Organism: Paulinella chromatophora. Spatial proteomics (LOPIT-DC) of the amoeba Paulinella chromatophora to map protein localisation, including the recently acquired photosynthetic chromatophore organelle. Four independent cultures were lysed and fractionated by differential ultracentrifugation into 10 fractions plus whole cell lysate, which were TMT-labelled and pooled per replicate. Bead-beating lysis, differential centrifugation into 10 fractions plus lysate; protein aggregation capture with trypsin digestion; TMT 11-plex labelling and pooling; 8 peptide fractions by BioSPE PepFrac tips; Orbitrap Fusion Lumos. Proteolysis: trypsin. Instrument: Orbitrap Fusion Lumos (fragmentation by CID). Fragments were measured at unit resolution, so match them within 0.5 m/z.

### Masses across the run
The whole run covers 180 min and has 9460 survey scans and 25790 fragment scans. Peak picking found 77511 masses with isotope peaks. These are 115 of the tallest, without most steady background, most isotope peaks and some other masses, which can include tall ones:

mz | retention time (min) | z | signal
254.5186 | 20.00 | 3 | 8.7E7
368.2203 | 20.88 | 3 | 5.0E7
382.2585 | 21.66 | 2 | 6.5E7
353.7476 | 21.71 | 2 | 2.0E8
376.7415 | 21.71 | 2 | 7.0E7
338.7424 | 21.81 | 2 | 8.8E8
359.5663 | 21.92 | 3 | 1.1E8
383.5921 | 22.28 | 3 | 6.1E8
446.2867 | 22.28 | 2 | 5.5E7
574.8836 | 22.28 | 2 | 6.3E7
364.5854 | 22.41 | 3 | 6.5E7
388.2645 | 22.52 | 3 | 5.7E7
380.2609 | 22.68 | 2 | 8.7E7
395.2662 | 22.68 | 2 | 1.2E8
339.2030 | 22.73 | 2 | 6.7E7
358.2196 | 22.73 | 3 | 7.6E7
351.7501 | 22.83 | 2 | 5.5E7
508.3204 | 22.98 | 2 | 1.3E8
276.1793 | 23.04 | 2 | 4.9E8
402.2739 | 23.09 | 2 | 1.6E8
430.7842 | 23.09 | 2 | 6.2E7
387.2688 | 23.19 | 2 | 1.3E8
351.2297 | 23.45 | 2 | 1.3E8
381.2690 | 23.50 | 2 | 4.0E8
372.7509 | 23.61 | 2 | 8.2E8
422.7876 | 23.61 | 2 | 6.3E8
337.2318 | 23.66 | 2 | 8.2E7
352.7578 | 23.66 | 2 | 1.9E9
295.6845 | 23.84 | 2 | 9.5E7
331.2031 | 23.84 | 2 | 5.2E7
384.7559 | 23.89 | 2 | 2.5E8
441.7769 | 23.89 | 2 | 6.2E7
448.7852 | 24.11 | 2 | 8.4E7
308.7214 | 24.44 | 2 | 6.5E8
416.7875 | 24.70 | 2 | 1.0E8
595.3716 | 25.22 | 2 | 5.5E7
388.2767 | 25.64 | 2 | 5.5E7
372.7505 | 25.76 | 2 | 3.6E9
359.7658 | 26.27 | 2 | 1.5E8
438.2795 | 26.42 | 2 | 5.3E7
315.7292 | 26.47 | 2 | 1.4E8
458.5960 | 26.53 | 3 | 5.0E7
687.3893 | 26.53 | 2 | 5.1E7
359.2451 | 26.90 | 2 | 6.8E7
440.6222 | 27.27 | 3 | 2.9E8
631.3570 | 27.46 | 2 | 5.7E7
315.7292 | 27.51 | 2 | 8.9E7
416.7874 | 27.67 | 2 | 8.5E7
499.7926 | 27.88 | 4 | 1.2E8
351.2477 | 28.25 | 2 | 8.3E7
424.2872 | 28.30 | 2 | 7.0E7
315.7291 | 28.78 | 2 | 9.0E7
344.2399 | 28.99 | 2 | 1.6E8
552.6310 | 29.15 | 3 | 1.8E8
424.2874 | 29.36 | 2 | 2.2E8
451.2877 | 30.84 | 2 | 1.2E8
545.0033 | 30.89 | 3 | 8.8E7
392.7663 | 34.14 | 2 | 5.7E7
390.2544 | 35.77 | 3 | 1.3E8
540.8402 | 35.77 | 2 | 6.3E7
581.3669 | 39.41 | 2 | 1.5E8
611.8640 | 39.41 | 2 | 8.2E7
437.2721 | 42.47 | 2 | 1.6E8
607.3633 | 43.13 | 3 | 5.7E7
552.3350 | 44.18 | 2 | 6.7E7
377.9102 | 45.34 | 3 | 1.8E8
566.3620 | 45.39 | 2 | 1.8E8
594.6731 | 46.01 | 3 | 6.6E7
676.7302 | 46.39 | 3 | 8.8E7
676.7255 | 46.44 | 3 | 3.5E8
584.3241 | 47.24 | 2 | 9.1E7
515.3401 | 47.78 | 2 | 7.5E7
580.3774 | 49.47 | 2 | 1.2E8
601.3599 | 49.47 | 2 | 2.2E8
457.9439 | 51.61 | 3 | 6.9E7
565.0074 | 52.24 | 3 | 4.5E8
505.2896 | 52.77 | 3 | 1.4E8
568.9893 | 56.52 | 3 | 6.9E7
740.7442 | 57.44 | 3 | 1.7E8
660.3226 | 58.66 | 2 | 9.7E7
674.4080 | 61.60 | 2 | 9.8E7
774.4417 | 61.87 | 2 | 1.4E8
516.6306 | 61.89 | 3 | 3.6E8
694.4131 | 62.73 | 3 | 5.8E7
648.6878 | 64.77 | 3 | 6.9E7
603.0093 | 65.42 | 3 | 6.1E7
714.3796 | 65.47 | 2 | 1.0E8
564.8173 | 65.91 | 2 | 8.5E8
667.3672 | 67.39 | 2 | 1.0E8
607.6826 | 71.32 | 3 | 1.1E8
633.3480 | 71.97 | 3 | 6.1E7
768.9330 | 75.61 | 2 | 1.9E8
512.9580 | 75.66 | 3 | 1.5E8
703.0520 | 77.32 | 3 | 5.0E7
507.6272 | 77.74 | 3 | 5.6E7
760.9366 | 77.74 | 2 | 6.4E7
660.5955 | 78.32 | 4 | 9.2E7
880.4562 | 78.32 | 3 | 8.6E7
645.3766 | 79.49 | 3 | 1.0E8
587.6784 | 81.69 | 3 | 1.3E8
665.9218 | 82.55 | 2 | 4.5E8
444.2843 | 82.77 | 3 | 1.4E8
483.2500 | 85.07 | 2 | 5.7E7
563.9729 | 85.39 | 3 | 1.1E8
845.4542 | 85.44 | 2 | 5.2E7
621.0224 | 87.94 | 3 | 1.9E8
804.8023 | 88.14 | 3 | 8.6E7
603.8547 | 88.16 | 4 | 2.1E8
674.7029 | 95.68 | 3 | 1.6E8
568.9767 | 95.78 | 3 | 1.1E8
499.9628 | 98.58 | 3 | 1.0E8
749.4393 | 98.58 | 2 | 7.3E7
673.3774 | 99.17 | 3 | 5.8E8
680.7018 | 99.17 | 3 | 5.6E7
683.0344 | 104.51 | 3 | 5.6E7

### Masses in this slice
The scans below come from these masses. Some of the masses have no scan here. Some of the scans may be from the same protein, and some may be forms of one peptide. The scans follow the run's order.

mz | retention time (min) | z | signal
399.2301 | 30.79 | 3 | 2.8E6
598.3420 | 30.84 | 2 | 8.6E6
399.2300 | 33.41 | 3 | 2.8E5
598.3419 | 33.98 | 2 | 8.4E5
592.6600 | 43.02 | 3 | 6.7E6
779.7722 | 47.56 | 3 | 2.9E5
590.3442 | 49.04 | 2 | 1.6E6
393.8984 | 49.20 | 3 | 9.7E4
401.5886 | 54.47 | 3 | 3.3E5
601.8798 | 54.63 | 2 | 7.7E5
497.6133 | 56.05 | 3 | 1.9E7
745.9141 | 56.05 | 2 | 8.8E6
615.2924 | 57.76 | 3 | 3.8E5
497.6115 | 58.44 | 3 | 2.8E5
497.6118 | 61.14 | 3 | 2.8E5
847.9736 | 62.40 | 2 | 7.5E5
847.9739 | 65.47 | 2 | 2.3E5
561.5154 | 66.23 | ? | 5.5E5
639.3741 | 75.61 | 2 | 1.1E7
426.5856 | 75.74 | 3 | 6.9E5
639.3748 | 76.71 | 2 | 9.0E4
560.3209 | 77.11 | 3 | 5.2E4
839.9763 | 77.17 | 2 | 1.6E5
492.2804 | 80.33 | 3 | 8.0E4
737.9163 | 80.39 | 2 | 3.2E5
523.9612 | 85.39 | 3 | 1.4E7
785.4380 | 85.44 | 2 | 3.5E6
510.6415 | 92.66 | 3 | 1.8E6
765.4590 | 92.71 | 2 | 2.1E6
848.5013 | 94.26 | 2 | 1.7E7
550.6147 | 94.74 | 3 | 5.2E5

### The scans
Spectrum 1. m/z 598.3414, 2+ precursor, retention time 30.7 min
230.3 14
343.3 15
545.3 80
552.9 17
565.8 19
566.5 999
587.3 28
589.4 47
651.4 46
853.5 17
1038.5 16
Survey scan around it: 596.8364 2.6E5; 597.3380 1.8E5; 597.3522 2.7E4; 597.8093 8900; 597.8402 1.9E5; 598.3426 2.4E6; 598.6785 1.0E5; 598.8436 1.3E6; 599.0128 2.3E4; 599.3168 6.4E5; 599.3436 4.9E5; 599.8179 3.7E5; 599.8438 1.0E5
Best candidate: [TMT6plex]-LSDAM[Oxidation]GK[TMT6plex] (very likely)
Peaks accounted for: 651.4 = y4, 343.3 = b1 +[TMT6plex]-L, 545.3 = b3 +SD, 589.4 = p-H2O++

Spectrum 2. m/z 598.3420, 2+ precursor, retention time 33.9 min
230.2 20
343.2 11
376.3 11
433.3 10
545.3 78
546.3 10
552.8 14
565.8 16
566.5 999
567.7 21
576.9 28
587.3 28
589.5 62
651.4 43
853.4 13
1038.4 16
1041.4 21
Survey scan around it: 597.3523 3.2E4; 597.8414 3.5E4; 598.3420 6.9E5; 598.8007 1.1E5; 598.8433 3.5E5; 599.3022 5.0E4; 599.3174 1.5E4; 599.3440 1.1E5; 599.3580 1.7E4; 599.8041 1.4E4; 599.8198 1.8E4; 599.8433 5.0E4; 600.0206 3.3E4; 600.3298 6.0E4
The same precursor as scan 1, but 3 min later. Shared peaks include scan 1's b1, b3 and y4.
Best candidate: [TMT6plex]-LSDAM[Oxidation]GK[TMT6plex] (very likely)
Peaks accounted for: 376.3 = y1 +K[TMT6plex], 433.3 = y2 +G, 651.4 = y4 +AM[Oxidation], 853.4 = y6 +SD, 343.2 = b1 +[TMT6plex]-L, 545.3 = b3 +SD, 589.5 = p-H2O++, 546.3 = b3 13C

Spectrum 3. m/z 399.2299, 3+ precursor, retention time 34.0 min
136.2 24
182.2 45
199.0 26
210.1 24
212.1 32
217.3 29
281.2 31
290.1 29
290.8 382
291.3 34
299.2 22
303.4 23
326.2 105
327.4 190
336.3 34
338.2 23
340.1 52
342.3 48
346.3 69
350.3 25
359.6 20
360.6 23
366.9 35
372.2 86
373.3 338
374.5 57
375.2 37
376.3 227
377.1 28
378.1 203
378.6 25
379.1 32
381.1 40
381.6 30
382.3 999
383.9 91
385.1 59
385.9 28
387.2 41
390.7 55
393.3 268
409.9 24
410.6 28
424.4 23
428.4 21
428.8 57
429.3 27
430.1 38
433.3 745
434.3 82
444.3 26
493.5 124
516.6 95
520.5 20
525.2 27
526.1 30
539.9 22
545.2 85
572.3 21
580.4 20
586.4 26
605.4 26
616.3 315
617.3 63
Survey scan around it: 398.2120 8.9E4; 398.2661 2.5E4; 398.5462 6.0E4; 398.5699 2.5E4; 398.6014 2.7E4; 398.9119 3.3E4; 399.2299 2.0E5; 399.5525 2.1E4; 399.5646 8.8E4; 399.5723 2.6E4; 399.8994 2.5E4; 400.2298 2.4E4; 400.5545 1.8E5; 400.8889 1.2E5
The same neutral mass as scan 2, in a different charge state and at about the same time. Shared peaks include scan 2's b3, y1 and y2.
Best candidate: [TMT6plex]-LSDAM[Oxidation]GK[TMT6plex] (very likely)
Peaks accounted for: 376.3 = y1 +K[TMT6plex], 433.3 = y2 +G, 580.4 = y3 +M[Oxidation], 290.8 = y3++, 326.2 = y4++ +A, 383.9 = y5++ +D, 545.2 = b3 +[TMT6plex]-LSD, 616.3 = b4 +A, 382.3 = b5++ +M[Oxidation], 373.3 = b5-H2O++, 393.3 = p-H2O+++, 377.1 = y1 13C, 434.3 = y2 13C, 617.3 = b4 13C

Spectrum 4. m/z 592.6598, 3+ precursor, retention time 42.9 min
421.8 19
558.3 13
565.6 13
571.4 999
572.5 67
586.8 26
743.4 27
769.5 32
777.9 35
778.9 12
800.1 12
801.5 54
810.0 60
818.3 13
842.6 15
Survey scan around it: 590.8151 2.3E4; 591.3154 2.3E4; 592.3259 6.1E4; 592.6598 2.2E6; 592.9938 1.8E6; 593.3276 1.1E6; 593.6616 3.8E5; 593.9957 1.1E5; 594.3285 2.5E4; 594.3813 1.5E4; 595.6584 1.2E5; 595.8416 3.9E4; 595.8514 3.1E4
Best candidate: [TMT6plex]-AASVANVVEVM[Oxidation]RER (very likely)
Peaks accounted for: 743.4 = b6, 801.5 = b13++, 586.8 = p-H2O+++

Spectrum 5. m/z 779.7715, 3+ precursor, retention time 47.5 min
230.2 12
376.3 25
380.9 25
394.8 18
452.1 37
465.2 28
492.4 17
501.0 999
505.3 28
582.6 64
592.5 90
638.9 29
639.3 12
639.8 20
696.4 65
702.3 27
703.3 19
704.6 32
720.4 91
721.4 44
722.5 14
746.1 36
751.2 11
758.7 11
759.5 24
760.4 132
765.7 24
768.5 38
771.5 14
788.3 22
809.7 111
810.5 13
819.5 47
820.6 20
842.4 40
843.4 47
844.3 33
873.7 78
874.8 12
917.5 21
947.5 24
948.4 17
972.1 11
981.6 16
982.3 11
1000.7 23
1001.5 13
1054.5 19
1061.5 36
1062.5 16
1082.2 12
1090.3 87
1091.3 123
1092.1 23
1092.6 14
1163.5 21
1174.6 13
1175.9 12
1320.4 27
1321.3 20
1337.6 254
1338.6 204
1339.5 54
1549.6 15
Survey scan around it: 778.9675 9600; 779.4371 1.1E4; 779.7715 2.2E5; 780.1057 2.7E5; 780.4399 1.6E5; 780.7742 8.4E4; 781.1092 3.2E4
Best candidate: [TMT6plex]-SNK[TMT6plex]PN[Deamidated]YINQVQSEK[TMT6plex] (near certain)
Peaks accounted for: 376.3 = y1 +K[TMT6plex], 505.3 = y2 +E, 592.5 = y3 +S, 720.4 = y4 +Q, 819.5 = y5 +V, 947.5 = y6 +Q, 1061.5 = y7 +N, 1337.6 = y9 +YI, 1000.7 = b5, 501.0 = b5++, 1163.5 = b6 +Y, 582.6 = b6++, 638.9 = b7++ +I, 809.7 = b10++ +NQV, 873.7 = b11++ +Q, 702.3 = y4-H2O, 760.4 = b9++ or a3, 721.4 = y4 13C, 820.6 = y5 13C, 948.4 = y6 13C, 1062.5 = y7 13C, 1338.6 = y9 13C

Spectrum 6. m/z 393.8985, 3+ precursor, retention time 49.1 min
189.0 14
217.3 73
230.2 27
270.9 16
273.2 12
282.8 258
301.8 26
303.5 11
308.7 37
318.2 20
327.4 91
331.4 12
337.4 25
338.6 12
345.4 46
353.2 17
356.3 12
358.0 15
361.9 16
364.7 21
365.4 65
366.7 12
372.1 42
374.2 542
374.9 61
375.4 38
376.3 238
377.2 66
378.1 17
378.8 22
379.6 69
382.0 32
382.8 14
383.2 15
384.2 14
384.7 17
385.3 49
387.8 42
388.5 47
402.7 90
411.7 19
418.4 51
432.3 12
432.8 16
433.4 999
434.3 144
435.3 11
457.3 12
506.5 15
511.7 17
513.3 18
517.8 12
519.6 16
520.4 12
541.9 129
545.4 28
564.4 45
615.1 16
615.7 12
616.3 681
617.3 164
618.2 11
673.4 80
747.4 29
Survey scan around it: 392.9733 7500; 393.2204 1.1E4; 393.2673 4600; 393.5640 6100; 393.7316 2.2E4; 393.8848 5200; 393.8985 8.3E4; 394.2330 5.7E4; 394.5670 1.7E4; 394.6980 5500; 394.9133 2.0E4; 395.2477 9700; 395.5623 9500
Compared with scan 3, this peptide measures about 15.99 Da lighter. Shared peaks include scan 3's b3, b4, y1 and y2. Shifted by that mass, divided by the ion's charge: that scan's b5++ to 374.2, y3 to 564.4, y3++ to 282.8.
Best candidate: [TMT6plex]-LSDAMGK[TMT6plex] (very likely)
Peaks accounted for: 376.3 = y1 +K[TMT6plex], 433.4 = y2 +G, 217.3 = y2++, 564.4 = y3 +M, 282.8 = y3++, 545.4 = b3 +[TMT6plex]-LSD, 616.3 = b4 +A, 308.7 = b4++, 747.4 = b5 +M, 374.2 = b5++, 402.7 = b6++ +G, 377.2 = y1 13C, 434.3 = y2 13C, 617.3 = b4 13C

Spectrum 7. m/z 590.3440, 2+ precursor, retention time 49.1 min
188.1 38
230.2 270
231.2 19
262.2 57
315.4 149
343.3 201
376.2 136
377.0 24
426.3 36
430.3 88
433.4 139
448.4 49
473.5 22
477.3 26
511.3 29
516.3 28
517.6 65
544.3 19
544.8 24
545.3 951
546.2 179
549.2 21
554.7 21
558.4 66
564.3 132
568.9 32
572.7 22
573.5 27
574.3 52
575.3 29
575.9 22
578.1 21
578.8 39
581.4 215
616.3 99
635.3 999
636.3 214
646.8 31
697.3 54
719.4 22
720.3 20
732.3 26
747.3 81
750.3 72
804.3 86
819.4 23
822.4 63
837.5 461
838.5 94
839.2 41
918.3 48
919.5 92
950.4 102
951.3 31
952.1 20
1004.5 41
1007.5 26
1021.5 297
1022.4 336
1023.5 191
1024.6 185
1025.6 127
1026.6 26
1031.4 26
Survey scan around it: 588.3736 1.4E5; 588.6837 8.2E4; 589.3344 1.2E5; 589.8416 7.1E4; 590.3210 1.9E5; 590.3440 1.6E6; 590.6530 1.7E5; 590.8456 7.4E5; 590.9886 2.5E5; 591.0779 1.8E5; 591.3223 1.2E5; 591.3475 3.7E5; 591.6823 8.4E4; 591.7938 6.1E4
The same neutral mass as scan 6, at another charge and at about the same time. Recurring here: that scan's b3, b4, b5, y1, y2 and y3.
Best candidate: [TMT6plex]-LSDAMGK[TMT6plex] (near certain)
Peaks accounted for: 376.2 = y1 +K[TMT6plex], 433.4 = y2 +G, 564.3 = y3 +M, 635.3 = y4 +A, 750.3 = y5 +D, 837.5 = y6 +S, 343.3 = b1 +[TMT6plex]-L, 430.3 = b2 +S, 545.3 = b3 +D, 616.3 = b4 +A, 747.3 = b5 +M, 804.3 = b6 +G, 732.3 = y5-H2O, 819.4 = y6-H2O, 315.4 = a1, 719.4 = a5, 581.4 = p-H2O++, 377.0 = y1 13C, 546.2 = b3 13C, 636.3 = y4 13C, 838.5 = y6 13C

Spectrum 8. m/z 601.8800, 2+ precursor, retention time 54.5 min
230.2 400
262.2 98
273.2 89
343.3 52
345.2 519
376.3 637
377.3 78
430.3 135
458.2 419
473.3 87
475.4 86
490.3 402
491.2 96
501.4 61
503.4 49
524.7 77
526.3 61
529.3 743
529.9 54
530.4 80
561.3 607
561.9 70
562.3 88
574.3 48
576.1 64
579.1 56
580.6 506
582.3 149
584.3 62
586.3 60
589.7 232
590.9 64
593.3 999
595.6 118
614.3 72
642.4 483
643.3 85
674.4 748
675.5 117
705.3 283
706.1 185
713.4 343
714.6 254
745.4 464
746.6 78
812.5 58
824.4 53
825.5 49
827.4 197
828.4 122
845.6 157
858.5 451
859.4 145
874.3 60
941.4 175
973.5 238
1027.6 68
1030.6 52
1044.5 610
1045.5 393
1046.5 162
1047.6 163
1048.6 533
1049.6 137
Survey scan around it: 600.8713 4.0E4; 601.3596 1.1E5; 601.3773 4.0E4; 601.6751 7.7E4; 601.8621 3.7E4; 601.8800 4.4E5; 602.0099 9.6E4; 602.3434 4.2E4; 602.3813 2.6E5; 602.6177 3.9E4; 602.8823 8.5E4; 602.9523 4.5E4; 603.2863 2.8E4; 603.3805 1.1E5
Best candidate: [TMT6plex]-DLALANK[TMT6plex] (near certain)
Peaks accounted for: 376.3 = y1 +K[TMT6plex], 490.3 = y2 +N, 561.3 = y3 +A, 674.4 = y4 +L, 745.4 = y5 +A, 858.5 = y6 +L, 345.2 = b1 +[TMT6plex]-D, 458.2 = b2 +L, 529.3 = b3 +A, 642.4 = b4 +L, 713.4 = b5 +A, 827.4 = b6 +N, 473.3 = y2-NH3, 430.3 = a2, 501.4 = a3, 614.3 = a4, 377.3 = y1 13C, 491.2 = y2 13C, 643.3 = b4 13C, 675.5 = y4 13C, 746.6 = y5 13C, 828.4 = b6 13C, 859.4 = y6 13C

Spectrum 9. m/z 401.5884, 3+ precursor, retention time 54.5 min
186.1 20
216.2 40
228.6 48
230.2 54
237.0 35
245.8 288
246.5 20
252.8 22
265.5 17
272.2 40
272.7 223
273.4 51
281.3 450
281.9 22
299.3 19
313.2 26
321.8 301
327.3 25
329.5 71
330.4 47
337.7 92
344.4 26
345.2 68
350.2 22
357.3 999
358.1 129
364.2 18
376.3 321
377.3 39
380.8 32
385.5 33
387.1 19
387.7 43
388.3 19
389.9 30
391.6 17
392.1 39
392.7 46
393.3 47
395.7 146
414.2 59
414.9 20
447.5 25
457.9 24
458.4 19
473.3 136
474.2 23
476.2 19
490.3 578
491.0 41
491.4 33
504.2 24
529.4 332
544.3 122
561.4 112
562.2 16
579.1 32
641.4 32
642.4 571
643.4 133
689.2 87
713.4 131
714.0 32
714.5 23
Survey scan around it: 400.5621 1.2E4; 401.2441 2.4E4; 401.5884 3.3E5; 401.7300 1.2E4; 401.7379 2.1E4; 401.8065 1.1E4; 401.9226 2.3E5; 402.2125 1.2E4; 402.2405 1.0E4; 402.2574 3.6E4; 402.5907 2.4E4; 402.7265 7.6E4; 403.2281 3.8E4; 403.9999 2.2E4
The same neutral mass as scan 8, at another charge and at about the same time. Recurring here: scan 8's b1, b3, b4, b5, y1, y2 and y3.
Best candidate: [TMT6plex]-DLALANK[TMT6plex] (near certain)
Peaks accounted for: 376.3 = y1 +K[TMT6plex], 490.3 = y2 +N, 245.8 = y2++, 561.4 = y3 +A, 281.3 = y3++, 337.7 = y4++ +L, 345.2 = b1 +[TMT6plex]-D, 529.4 = b3 +LA, 642.4 = b4 +L, 321.8 = b4++, 713.4 = b5 +A, 357.3 = b5++, 414.2 = b6++ +N, 473.3 = y2-NH3, 544.3 = y3-NH3, 395.7 = p-H2O+++, 377.3 = y1 13C, 474.2 = y2-NH3 13C, 562.2 = y3 13C, 643.4 = b4 13C

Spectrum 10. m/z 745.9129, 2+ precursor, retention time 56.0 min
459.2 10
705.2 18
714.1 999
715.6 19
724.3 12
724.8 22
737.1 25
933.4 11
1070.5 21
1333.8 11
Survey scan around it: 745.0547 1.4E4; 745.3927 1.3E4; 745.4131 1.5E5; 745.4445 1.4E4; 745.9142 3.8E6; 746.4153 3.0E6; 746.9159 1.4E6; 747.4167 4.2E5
Best candidate: [TMT6plex]-AASVANVVEVM[Oxidation]R (very likely)
Peaks accounted for: 933.4 = y8, 459.2 = b3 +[TMT6plex]-AAS, 1070.5 = b9, 737.1 = p-H2O++

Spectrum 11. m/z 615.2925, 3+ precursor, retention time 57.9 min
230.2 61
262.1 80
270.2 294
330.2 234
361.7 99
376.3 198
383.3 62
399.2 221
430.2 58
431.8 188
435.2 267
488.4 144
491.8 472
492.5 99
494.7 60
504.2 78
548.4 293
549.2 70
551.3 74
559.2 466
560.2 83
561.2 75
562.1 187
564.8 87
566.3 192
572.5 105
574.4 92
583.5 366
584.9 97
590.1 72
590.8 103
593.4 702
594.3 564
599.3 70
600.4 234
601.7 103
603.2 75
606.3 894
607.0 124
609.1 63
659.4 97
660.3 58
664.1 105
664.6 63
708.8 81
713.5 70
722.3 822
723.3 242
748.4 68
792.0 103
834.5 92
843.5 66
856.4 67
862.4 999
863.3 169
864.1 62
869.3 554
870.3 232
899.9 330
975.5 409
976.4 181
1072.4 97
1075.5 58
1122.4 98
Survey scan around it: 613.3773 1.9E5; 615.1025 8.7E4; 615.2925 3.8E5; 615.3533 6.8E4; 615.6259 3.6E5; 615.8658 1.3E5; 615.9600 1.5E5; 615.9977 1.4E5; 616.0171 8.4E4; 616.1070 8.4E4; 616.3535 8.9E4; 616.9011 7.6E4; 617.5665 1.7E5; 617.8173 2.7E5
Best candidate: [TMT6plex]-EAYPGDIFYC[Carbamidomethyl]HSR (near certain)
Peaks accounted for: 262.1 = y2 +SR, 399.2 = y3 +H, 559.2 = y4 +C[Carbamidomethyl], 722.3 = y5 +Y, 361.7 = y5++, 869.3 = y6 +F, 435.2 = y6++, 491.8 = y7++ +I, 430.2 = b2 +[TMT6plex]-EA, 593.4 = b3 +Y, 862.4 = b6 +PGD, 431.8 = b6++, 975.5 = b7 +I, 488.4 = b7++, 1122.4 = b8 +F, 562.1 = b8++, 792.0 = b11++ +YC[Carbamidomethyl]H, 560.2 = y4 13C, 863.3 = b6 13C, 870.3 = y6 13C, 976.4 = b7 13C

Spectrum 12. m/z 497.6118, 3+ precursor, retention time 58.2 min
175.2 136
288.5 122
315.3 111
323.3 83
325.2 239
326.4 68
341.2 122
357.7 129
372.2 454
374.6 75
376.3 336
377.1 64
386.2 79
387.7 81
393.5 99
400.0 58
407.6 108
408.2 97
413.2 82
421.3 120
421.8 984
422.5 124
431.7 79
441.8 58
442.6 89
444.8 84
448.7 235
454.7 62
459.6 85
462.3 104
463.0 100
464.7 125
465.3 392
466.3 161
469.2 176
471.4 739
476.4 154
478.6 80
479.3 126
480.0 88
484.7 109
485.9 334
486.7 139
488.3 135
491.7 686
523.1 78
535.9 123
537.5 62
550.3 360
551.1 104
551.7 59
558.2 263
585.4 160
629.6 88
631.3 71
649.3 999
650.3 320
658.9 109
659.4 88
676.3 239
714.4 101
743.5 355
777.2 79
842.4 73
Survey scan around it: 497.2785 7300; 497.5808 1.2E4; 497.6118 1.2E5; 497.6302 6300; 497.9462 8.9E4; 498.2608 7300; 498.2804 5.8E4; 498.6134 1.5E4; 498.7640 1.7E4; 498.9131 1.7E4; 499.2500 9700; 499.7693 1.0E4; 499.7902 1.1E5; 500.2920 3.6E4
Best candidate: [TMT6plex]-AASVANVVEVM[Oxidation]R (near certain)
Peaks accounted for: 175.2 = y1 +R, 421.3 = y3 +VM[Oxidation], 550.3 = y4 +E, 649.3 = y5 +V, 325.2 = y5++, 374.6 = y6++ +V, 431.7 = y7++ +N, 558.2 = b4, 743.5 = b6 +AN, 842.4 = b7 +V, 421.8 = b7++, 471.4 = b8++ +V, 535.9 = b9++ +E, 585.4 = b10++ +V, 658.9 = b11++ +M[Oxidation], 631.3 = y5-H2O, 372.2 = b2 or b6++, 491.7 = p-H2O+++, 551.1 = y4 13C, 650.3 = y5 13C

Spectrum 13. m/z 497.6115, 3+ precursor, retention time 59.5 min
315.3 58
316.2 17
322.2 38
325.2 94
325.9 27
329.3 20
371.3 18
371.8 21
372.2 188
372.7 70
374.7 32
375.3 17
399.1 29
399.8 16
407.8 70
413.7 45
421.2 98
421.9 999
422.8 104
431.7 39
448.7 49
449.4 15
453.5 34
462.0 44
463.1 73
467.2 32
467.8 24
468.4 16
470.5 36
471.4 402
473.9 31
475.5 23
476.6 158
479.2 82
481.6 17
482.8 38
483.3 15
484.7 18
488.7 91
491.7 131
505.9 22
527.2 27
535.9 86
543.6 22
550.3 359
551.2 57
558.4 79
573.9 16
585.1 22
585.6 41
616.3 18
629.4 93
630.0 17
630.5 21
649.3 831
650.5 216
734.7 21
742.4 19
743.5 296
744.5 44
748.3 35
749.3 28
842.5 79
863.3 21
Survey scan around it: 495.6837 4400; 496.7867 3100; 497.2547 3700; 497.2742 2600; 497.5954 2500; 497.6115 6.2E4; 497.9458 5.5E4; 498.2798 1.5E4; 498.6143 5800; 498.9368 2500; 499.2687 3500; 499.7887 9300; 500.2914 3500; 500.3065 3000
The same precursor as scan 12. Shared peaks include scan 12's b8++, b9++, y3, y4, y5, y5++, y6++ and y7++.
Best candidate: [TMT6plex]-AASVANVVEVM[Oxidation]R (near certain)
Peaks accounted for: 322.2 = y2 +M[Oxidation]R, 421.2 = y3 +V, 550.3 = y4 +E, 649.3 = y5 +V, 325.2 = y5++, 374.7 = y6++ +V, 431.7 = y7++ +N, 558.4 = b4, 629.4 = b5 +A, 743.5 = b6 +N, 842.5 = b7 +V, 421.9 = b7++, 471.4 = b8++ +V, 535.9 = b9++ +E, 372.2 = b2 or b6++, 491.7 = p-H2O+++, 551.2 = y4 13C, 650.5 = y5 13C, 744.5 = b6 13C

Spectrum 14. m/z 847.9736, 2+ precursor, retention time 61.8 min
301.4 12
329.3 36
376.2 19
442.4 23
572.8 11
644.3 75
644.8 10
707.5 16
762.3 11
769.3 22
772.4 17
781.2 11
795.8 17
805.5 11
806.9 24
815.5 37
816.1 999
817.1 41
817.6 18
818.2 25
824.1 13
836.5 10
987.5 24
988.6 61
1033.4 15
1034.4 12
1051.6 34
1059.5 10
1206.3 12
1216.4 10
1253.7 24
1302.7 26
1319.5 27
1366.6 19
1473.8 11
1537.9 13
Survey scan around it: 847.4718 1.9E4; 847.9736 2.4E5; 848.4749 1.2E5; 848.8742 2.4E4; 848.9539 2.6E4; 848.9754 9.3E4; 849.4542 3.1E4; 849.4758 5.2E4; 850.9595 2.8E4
Best candidate: [TMT6plex]-VLSDQSEAM[Oxidation]LK[TMT6plex] (near certain)
Peaks accounted for: 707.5 = y4, 1051.6 = y7 +QSE, 1253.7 = y9 +SD, 329.3 = b1 +[TMT6plex]-V, 442.4 = b2 +L, 644.3 = b4 +SD, 988.6 = b7 +QSE, 1319.5 = b10 +AM[Oxidation]L, 1302.7 = b10-NH3

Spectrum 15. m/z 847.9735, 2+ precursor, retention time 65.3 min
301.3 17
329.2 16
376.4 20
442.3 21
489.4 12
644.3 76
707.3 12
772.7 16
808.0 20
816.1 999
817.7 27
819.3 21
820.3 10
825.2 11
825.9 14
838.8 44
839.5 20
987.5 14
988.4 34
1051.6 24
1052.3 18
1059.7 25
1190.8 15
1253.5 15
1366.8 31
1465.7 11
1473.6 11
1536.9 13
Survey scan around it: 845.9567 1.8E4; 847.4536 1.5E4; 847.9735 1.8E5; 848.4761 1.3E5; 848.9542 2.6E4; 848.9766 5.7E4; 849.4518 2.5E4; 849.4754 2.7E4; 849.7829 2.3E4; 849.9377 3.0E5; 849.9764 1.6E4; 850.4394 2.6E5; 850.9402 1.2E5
Same precursor as scan 14, but 4 min later. Shared peaks include scan 14's b2, b4, b7, y4 and y7.
Best candidate: [TMT6plex]-VLSDQSEAM[Oxidation]LK[TMT6plex] (near certain)
Peaks accounted for: 707.3 = y4, 1051.6 = y7 +QSE, 1366.8 = y10 +LSD, 442.3 = b2 +[TMT6plex]-VL, 644.3 = b4 +SD, 988.4 = b7 +QSE, 1059.7 = b8 +A, 819.3 = y5-NH3, 838.8 = p-H2O++, 820.3 = y5-NH3 13C

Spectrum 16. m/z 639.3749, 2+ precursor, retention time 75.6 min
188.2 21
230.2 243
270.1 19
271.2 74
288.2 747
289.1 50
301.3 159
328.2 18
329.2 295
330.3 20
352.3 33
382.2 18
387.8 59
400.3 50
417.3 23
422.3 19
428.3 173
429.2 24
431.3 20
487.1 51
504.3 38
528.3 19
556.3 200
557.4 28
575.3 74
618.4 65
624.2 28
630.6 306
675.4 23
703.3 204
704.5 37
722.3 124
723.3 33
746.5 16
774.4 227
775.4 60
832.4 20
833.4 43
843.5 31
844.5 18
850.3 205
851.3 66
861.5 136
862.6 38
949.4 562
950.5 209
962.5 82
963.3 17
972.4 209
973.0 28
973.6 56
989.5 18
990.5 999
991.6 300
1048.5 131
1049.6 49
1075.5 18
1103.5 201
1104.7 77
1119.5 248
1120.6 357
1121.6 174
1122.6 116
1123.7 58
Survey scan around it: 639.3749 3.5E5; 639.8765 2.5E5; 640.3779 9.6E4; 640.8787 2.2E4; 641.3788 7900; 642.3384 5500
Best candidate: [TMT6plex]-VVQFASELR (near certain)
Peaks accounted for: 288.2 = y2 +LR, 417.3 = y3 +E, 504.3 = y4 +S, 575.3 = y5 +A, 722.3 = y6 +F, 850.3 = y7 +Q, 949.4 = y8 +V, 329.2 = b1 +[TMT6plex]-V, 428.3 = b2 +V, 556.3 = b3 +Q, 703.3 = b4 +F, 774.4 = b5 +A, 861.5 = b6 +S, 990.5 = b7 +E, 1103.5 = b8 +L, 271.2 = y2-NH3, 487.1 = y4-NH3, 832.4 = y7-H2O, 843.5 = b6-H2O, 972.4 = b7-H2O, 301.3 = a1, 400.3 = a2, 528.3 = a3, 675.4 = a4, 962.5 = a7, 630.6 = p-H2O++, 429.2 = b2 13C, 704.5 = b4 13C, 723.3 = y6 13C, 775.4 = b5 13C, 851.3 = y7 13C, 862.6 = b6 13C, 950.5 = y8 13C, 991.6 = b7 13C, 1104.7 = b8 13C

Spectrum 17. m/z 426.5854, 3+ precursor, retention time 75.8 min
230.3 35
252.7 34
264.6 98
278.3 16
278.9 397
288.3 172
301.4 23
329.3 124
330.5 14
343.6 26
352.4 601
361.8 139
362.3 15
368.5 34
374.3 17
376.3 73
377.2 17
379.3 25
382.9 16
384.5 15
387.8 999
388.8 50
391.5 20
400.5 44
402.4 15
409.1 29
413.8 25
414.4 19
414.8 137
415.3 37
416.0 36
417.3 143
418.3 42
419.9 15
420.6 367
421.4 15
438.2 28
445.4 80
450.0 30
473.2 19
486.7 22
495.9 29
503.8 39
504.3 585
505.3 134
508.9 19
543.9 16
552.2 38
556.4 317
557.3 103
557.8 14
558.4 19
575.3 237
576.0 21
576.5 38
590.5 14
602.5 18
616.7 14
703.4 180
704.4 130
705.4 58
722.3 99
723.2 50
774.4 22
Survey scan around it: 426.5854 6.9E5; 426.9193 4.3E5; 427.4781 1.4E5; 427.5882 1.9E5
Same neutral mass as scan 16, at another charge and at about the same time. Recurring here: that scan's b1, b3, b4, b5, y3, y4, y5 and y6.
Best candidate: [TMT6plex]-VVQFASELR (near certain)
Peaks accounted for: 417.3 = y3 +ELR, 504.3 = y4 +S, 252.7 = y4++, 575.3 = y5 +A, 722.3 = y6 +F, 361.8 = y6++, 329.3 = b1 +[TMT6plex]-V, 556.4 = b3 +VQ, 278.9 = b3++, 703.4 = b4 +F, 352.4 = b4++, 774.4 = b5 +A, 387.8 = b5++, 495.9 = b7++ +SE, 288.3 = y2 or y5++, 420.6 = p-H2O+++, 418.3 = y3 13C, 505.3 = y4 13C, 557.3 = b3 13C, 723.2 = y6 13C

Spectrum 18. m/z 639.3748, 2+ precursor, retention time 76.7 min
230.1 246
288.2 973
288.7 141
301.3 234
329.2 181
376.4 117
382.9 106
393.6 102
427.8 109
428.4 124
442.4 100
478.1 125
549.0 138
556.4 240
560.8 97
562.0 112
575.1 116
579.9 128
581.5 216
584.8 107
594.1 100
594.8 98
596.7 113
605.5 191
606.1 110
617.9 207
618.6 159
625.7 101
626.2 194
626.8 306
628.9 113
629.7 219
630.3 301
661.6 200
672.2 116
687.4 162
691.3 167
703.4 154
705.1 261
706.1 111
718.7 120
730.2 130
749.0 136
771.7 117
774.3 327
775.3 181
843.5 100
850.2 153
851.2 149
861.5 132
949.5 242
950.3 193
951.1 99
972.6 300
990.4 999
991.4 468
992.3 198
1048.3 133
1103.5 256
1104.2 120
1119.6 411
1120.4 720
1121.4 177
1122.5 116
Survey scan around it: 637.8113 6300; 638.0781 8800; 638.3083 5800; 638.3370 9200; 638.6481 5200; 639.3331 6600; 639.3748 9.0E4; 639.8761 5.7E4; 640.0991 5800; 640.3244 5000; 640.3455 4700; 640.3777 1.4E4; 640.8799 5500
The same precursor as scan 16. Recurring here: scan 16's b5, b6, b7, b8, y2, y5, y7 and y8.
Best candidate: [TMT6plex]-VVQFASELR (near certain)
Peaks accounted for: 288.2 = y2 +LR, 575.1 = y5 +ASE, 850.2 = y7 +QF, 949.5 = y8 +V, 329.2 = b1 +[TMT6plex]-V, 428.4 = b2 +V, 556.4 = b3 +Q, 703.4 = b4 +F, 774.3 = b5 +A, 861.5 = b6 +S, 990.4 = b7 +E, 1103.5 = b8 +L, 843.5 = b6-H2O, 301.3 = a1, 630.3 = p-H2O++, 775.3 = b5 13C, 991.4 = b7 13C

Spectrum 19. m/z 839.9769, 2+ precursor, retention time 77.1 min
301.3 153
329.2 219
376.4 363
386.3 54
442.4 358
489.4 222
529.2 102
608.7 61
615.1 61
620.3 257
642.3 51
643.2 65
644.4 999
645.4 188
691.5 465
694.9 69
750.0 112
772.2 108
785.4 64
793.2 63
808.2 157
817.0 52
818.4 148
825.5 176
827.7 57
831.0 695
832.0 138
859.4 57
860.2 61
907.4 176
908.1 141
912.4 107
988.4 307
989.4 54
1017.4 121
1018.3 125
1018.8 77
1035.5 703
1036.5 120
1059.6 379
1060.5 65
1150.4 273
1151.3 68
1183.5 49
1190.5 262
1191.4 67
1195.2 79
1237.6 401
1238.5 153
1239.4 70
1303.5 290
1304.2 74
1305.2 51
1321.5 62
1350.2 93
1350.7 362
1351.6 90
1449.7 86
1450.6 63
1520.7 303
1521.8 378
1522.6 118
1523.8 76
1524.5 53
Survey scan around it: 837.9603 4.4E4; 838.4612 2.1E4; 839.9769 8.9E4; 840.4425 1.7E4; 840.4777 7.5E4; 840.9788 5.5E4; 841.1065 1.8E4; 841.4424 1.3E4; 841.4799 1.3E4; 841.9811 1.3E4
Relative to scan 15, this peptide measures about 15.99 Da lighter. Recurring here: that scan's b2, b4, b7 and b8. Shifted by that mass: that scan's y4 to 691.5, y7 to 1035.5, y10 to 1350.7.
Best candidate: [TMT6plex]-VLSDQSEAMLK[TMT6plex] (near certain)
Peaks accounted for: 376.4 = y1 +K[TMT6plex], 489.4 = y2 +L, 620.3 = y3 +M, 691.5 = y4 +A, 907.4 = y6 +SE, 1035.5 = y7 +Q, 1150.4 = y8 +D, 1237.6 = y9 +S, 1350.7 = y10 +L, 329.2 = b1 +[TMT6plex]-V, 442.4 = b2 +L, 529.2 = b3 +S, 644.4 = b4 +D, 772.2 = b5 +Q, 859.4 = b6 +S, 988.4 = b7 +E, 1059.6 = b8 +A, 1190.5 = b9 +M, 1303.5 = b10 +L, 1017.4 = y7-H2O, 301.3 = a1, 831.0 = p-H2O++, 645.4 = b4 13C, 989.4 = b7 13C, 1036.5 = y7 13C, 1060.5 = b8 13C, 1151.3 = y8 13C, 1191.4 = b9 13C, 1238.5 = y9 13C, 1351.6 = y10 13C

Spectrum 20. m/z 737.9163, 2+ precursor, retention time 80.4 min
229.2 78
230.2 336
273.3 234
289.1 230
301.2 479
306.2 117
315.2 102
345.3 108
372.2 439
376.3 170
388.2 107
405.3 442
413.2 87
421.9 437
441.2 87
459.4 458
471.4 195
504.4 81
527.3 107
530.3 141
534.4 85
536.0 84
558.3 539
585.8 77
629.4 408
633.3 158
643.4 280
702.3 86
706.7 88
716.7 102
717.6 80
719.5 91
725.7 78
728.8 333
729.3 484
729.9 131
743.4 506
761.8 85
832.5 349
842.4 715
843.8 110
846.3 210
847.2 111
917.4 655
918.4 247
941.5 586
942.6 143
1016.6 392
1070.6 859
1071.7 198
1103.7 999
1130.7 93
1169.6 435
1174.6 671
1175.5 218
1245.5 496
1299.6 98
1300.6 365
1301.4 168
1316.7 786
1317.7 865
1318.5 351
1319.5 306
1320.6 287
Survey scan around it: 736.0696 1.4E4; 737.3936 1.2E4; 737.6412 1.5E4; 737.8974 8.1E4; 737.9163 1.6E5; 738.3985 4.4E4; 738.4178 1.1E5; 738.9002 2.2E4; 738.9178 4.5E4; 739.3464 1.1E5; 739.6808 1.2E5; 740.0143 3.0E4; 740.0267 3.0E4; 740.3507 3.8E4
Relative to scan 13, this peptide measures about 15.99 Da lighter. Recurring here: scan 13's b4, b5, b6 and b7. Moved by the same mass: scan 13's y2 to 306.2, y3 to 405.3, y4 to 534.4, y5 to 633.3.
Best candidate: [TMT6plex]-AASVANVVEVMR (near certain)
Peaks accounted for: 306.2 = y2 +MR, 405.3 = y3 +V, 534.4 = y4 +E, 633.3 = y5 +V, 846.3 = y7 +NV, 917.4 = y8 +A, 1016.6 = y9 +V, 1103.7 = y10 +S, 1174.6 = y11 +A, 301.2 = b1 +[TMT6plex]-A, 372.2 = b2 +A, 558.3 = b4 +SV, 629.4 = b5 +A, 743.4 = b6 +N, 842.4 = b7 +V, 941.5 = b8 +V, 1070.6 = b9 +E, 1169.6 = b10 +V, 1300.6 = b11 +M, 289.1 = y2-NH3, 388.2 = y3-NH3, 441.2 = b3-H2O, 273.3 = a1, 530.3 = a4, 459.4 = y8++ or b3, 728.8 = p-H2O++, 847.2 = y7 13C, 918.4 = y8 13C, 942.6 = b8 13C, 1071.7 = b9 13C, 1175.5 = y11 13C

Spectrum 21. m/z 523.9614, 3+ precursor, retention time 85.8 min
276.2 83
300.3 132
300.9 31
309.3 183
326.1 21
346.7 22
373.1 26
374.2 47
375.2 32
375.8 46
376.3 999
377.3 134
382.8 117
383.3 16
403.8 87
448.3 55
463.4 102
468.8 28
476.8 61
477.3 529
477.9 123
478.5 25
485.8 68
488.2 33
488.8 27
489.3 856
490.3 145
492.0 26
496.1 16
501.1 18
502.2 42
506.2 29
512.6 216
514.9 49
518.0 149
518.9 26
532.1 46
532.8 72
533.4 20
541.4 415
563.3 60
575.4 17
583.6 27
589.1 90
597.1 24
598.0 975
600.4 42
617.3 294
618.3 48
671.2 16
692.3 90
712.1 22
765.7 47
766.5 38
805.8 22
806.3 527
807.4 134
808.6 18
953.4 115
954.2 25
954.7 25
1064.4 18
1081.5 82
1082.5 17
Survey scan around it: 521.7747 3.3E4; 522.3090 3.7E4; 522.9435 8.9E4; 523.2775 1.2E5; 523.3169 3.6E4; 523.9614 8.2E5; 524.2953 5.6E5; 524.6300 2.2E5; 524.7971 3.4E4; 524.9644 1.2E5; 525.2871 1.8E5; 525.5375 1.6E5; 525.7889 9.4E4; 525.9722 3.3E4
Best candidate: [TMT6plex]-FADENFQLK[TMT6plex] (near certain)
Peaks accounted for: 376.3 = y1 +K[TMT6plex], 489.3 = y2 +L, 617.3 = y3 +Q, 309.3 = y3++, 382.8 = y4++ +F, 448.3 = b2 +[TMT6plex]-FA, 563.3 = b3 +D, 692.3 = b4 +E, 346.7 = b4++, 806.3 = b5 +N, 403.8 = b5++, 953.4 = b6 +F, 477.3 = b6++, 1081.5 = b7 +Q, 541.4 = b7++, 598.0 = b8++ +L, 600.4 = y3-NH3, 518.0 = p-H2O+++, 490.3 = y2 13C, 618.3 = y3 13C, 807.4 = b5 13C, 1082.5 = b7 13C

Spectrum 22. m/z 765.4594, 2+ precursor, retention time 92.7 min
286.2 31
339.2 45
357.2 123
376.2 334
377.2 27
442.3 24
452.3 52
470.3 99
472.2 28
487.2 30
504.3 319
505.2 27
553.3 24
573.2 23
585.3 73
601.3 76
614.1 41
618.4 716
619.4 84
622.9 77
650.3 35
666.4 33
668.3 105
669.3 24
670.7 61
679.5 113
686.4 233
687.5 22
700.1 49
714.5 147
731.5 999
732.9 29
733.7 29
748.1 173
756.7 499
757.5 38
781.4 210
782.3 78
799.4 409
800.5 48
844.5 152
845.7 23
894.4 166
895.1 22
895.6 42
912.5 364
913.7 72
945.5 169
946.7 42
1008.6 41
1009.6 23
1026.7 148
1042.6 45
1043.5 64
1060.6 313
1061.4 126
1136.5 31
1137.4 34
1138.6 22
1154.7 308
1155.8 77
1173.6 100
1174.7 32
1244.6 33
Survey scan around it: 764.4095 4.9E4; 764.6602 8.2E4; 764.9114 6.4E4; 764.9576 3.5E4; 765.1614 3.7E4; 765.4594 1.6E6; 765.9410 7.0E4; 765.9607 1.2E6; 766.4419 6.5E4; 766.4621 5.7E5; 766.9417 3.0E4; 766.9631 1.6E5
Best candidate: TAIAIDTILNQK[TMT6plex] (near certain)
Peaks accounted for: 376.2 = y1 +K[TMT6plex], 504.3 = y2 +Q, 618.4 = y3 +N, 731.5 = y4 +L, 844.5 = y5 +I, 945.5 = y6 +T, 1060.6 = y7 +D, 1173.6 = y8 +I, 1244.6 = y9 +A, 622.9 = y9++, 679.5 = y10++ +I, 286.2 = b3 +TAI, 357.2 = b4 +A, 470.3 = b5 +I, 585.3 = b6 +D, 686.4 = b7 +T, 799.4 = b8 +I, 912.5 = b9 +L, 1026.7 = b10 +N, 1154.7 = b11 +Q, 487.2 = y2-NH3, 601.3 = y3-NH3, 714.5 = y4-NH3, 1042.6 = y7-H2O, 1043.5 = y7-NH3, 339.2 = b4-H2O, 452.3 = b5-H2O, 668.3 = b7-H2O, 781.4 = b8-H2O, 894.4 = b9-H2O, 1008.6 = b10-H2O, 1136.5 = b11-H2O, 442.3 = a5, 756.7 = p-H2O++, 377.2 = y1 13C, 505.2 = y2 13C, 619.4 = y3 13C, 669.3 = b7-H2O 13C, 687.5 = b7 13C, 782.3 = b8-H2O 13C, 800.5 = b8 13C, 913.7 = b9 13C, 1061.4 = y7 13C, 1155.8 = b11 13C, 1174.7 = y8 13C

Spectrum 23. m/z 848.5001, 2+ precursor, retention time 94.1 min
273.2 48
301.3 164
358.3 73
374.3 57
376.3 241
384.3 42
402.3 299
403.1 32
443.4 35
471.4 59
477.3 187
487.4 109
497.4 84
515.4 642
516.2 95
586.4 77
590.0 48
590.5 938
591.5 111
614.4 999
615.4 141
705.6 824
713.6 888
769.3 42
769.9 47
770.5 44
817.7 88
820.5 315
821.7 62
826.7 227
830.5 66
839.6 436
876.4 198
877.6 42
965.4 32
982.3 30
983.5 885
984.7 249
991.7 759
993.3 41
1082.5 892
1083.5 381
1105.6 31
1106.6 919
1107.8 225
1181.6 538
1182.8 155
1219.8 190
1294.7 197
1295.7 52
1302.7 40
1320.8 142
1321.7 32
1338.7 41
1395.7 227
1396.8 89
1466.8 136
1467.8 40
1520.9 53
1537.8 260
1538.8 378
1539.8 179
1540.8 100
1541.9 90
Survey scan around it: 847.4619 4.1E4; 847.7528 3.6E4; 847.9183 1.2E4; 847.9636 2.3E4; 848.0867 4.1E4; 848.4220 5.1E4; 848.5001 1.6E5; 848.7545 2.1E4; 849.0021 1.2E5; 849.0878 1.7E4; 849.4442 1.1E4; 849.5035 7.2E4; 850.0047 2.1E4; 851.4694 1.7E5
Best candidate: [TMT6plex]-ATLVVYDDLTK[TMT6plex] (near certain)
Peaks accounted for: 376.3 = y1 +K[TMT6plex], 477.3 = y2 +T, 590.5 = y3 +L, 705.6 = y4 +D, 820.5 = y5 +D, 983.5 = y6 +Y, 1082.5 = y7 +V, 1181.6 = y8 +V, 1294.7 = y9 +L, 1395.7 = y10 +T, 301.3 = b1 +[TMT6plex]-A, 402.3 = b2 +T, 515.4 = b3 +L, 614.4 = b4 +V, 713.6 = b5 +V, 876.4 = b6 +Y, 991.7 = b7 +D, 1106.6 = b8 +D, 1219.8 = b9 +L, 1320.8 = b10 +T, 358.3 = y1-H2O, 965.4 = y6-H2O, 384.3 = b2-H2O, 497.4 = b3-H2O, 1302.7 = b10-H2O, 273.2 = a1, 374.3 = a2, 487.4 = a3, 586.4 = a4, 839.6 = p-H2O++, 516.2 = b3 13C, 591.5 = y3 13C, 615.4 = b4 13C, 821.7 = y5 13C, 1083.5 = y7 13C, 1182.8 = y8 13C, 1295.7 = y9 13C, 1321.7 = b10 13C, 1396.8 = y10 13C

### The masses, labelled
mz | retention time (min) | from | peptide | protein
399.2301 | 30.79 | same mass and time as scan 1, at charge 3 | [TMT6plex]-LSDAM[Oxidation]GK[TMT6plex] | atpA
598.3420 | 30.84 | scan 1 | [TMT6plex]-LSDAM[Oxidation]GK[TMT6plex] | atpA
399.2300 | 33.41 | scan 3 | [TMT6plex]-LSDAM[Oxidation]GK[TMT6plex] | atpA
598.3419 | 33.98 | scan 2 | [TMT6plex]-LSDAM[Oxidation]GK[TMT6plex] | atpA
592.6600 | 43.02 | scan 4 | [TMT6plex]-AASVANVVEVM[Oxidation]RER | atpA
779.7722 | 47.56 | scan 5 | [TMT6plex]-SNK[TMT6plex]PN[Deamidated]YINQVQSEK[TMT6plex] | atpA
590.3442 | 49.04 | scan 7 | [TMT6plex]-LSDAMGK[TMT6plex] | atpA
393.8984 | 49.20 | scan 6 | [TMT6plex]-LSDAMGK[TMT6plex] | atpA
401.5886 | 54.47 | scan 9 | [TMT6plex]-DLALANK[TMT6plex] | 1-deoxy-D-xylulose 5-phosphate reductoisomerase, apicoplastic (B1X3G7)
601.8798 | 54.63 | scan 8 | [TMT6plex]-DLALANK[TMT6plex] | 1-deoxy-D-xylulose 5-phosphate reductoisomerase, apicoplastic (B1X3G7)
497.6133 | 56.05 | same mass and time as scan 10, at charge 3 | [TMT6plex]-AASVANVVEVM[Oxidation]R | atpA
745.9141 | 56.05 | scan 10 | [TMT6plex]-AASVANVVEVM[Oxidation]R | atpA
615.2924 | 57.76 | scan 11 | [TMT6plex]-EAYPGDIFYC[Carbamidomethyl]HSR | atpA
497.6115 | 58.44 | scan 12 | [TMT6plex]-AASVANVVEVM[Oxidation]R | atpA
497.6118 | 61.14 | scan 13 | [TMT6plex]-AASVANVVEVM[Oxidation]R | atpA
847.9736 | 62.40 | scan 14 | [TMT6plex]-VLSDQSEAM[Oxidation]LK[TMT6plex] | atpA
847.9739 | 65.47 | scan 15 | [TMT6plex]-VLSDQSEAM[Oxidation]LK[TMT6plex] | atpA
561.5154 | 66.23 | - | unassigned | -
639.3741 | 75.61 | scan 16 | [TMT6plex]-VVQFASELR | atpA
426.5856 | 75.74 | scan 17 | [TMT6plex]-VVQFASELR | atpA
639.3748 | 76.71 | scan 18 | [TMT6plex]-VVQFASELR | atpA
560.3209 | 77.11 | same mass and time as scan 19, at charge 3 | [TMT6plex]-VLSDQSEAMLK[TMT6plex] | atpA
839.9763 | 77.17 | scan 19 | [TMT6plex]-VLSDQSEAMLK[TMT6plex] | atpA
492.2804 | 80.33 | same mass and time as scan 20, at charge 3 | [TMT6plex]-AASVANVVEVMR | atpA
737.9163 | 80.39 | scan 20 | [TMT6plex]-AASVANVVEVMR | atpA
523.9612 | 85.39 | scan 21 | [TMT6plex]-FADENFQLK[TMT6plex] | CypA
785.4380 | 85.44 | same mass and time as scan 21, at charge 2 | [TMT6plex]-FADENFQLK[TMT6plex] | CypA
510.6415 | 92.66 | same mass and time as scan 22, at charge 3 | TAIAIDTILNQK[TMT6plex] | atpA
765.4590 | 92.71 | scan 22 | TAIAIDTILNQK[TMT6plex] | atpA
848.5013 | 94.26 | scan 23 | [TMT6plex]-ATLVVYDDLTK[TMT6plex] | atpA
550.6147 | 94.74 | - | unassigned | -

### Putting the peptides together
- Scans 1, 2, 3, 4, 5, 6, 7, 10, 11, 12, 13, 14, 15, 16, 17, 18, 19, 20, 22 and 23: 9 peptides of ATP synthase subunit alpha (atpA, B1X3Y6, Paulinella chromatophora). These scans cover residues 177-188, 203-216, 256-266, 285-297, 305-311, 454-462 and 467-491 of its 505 residues.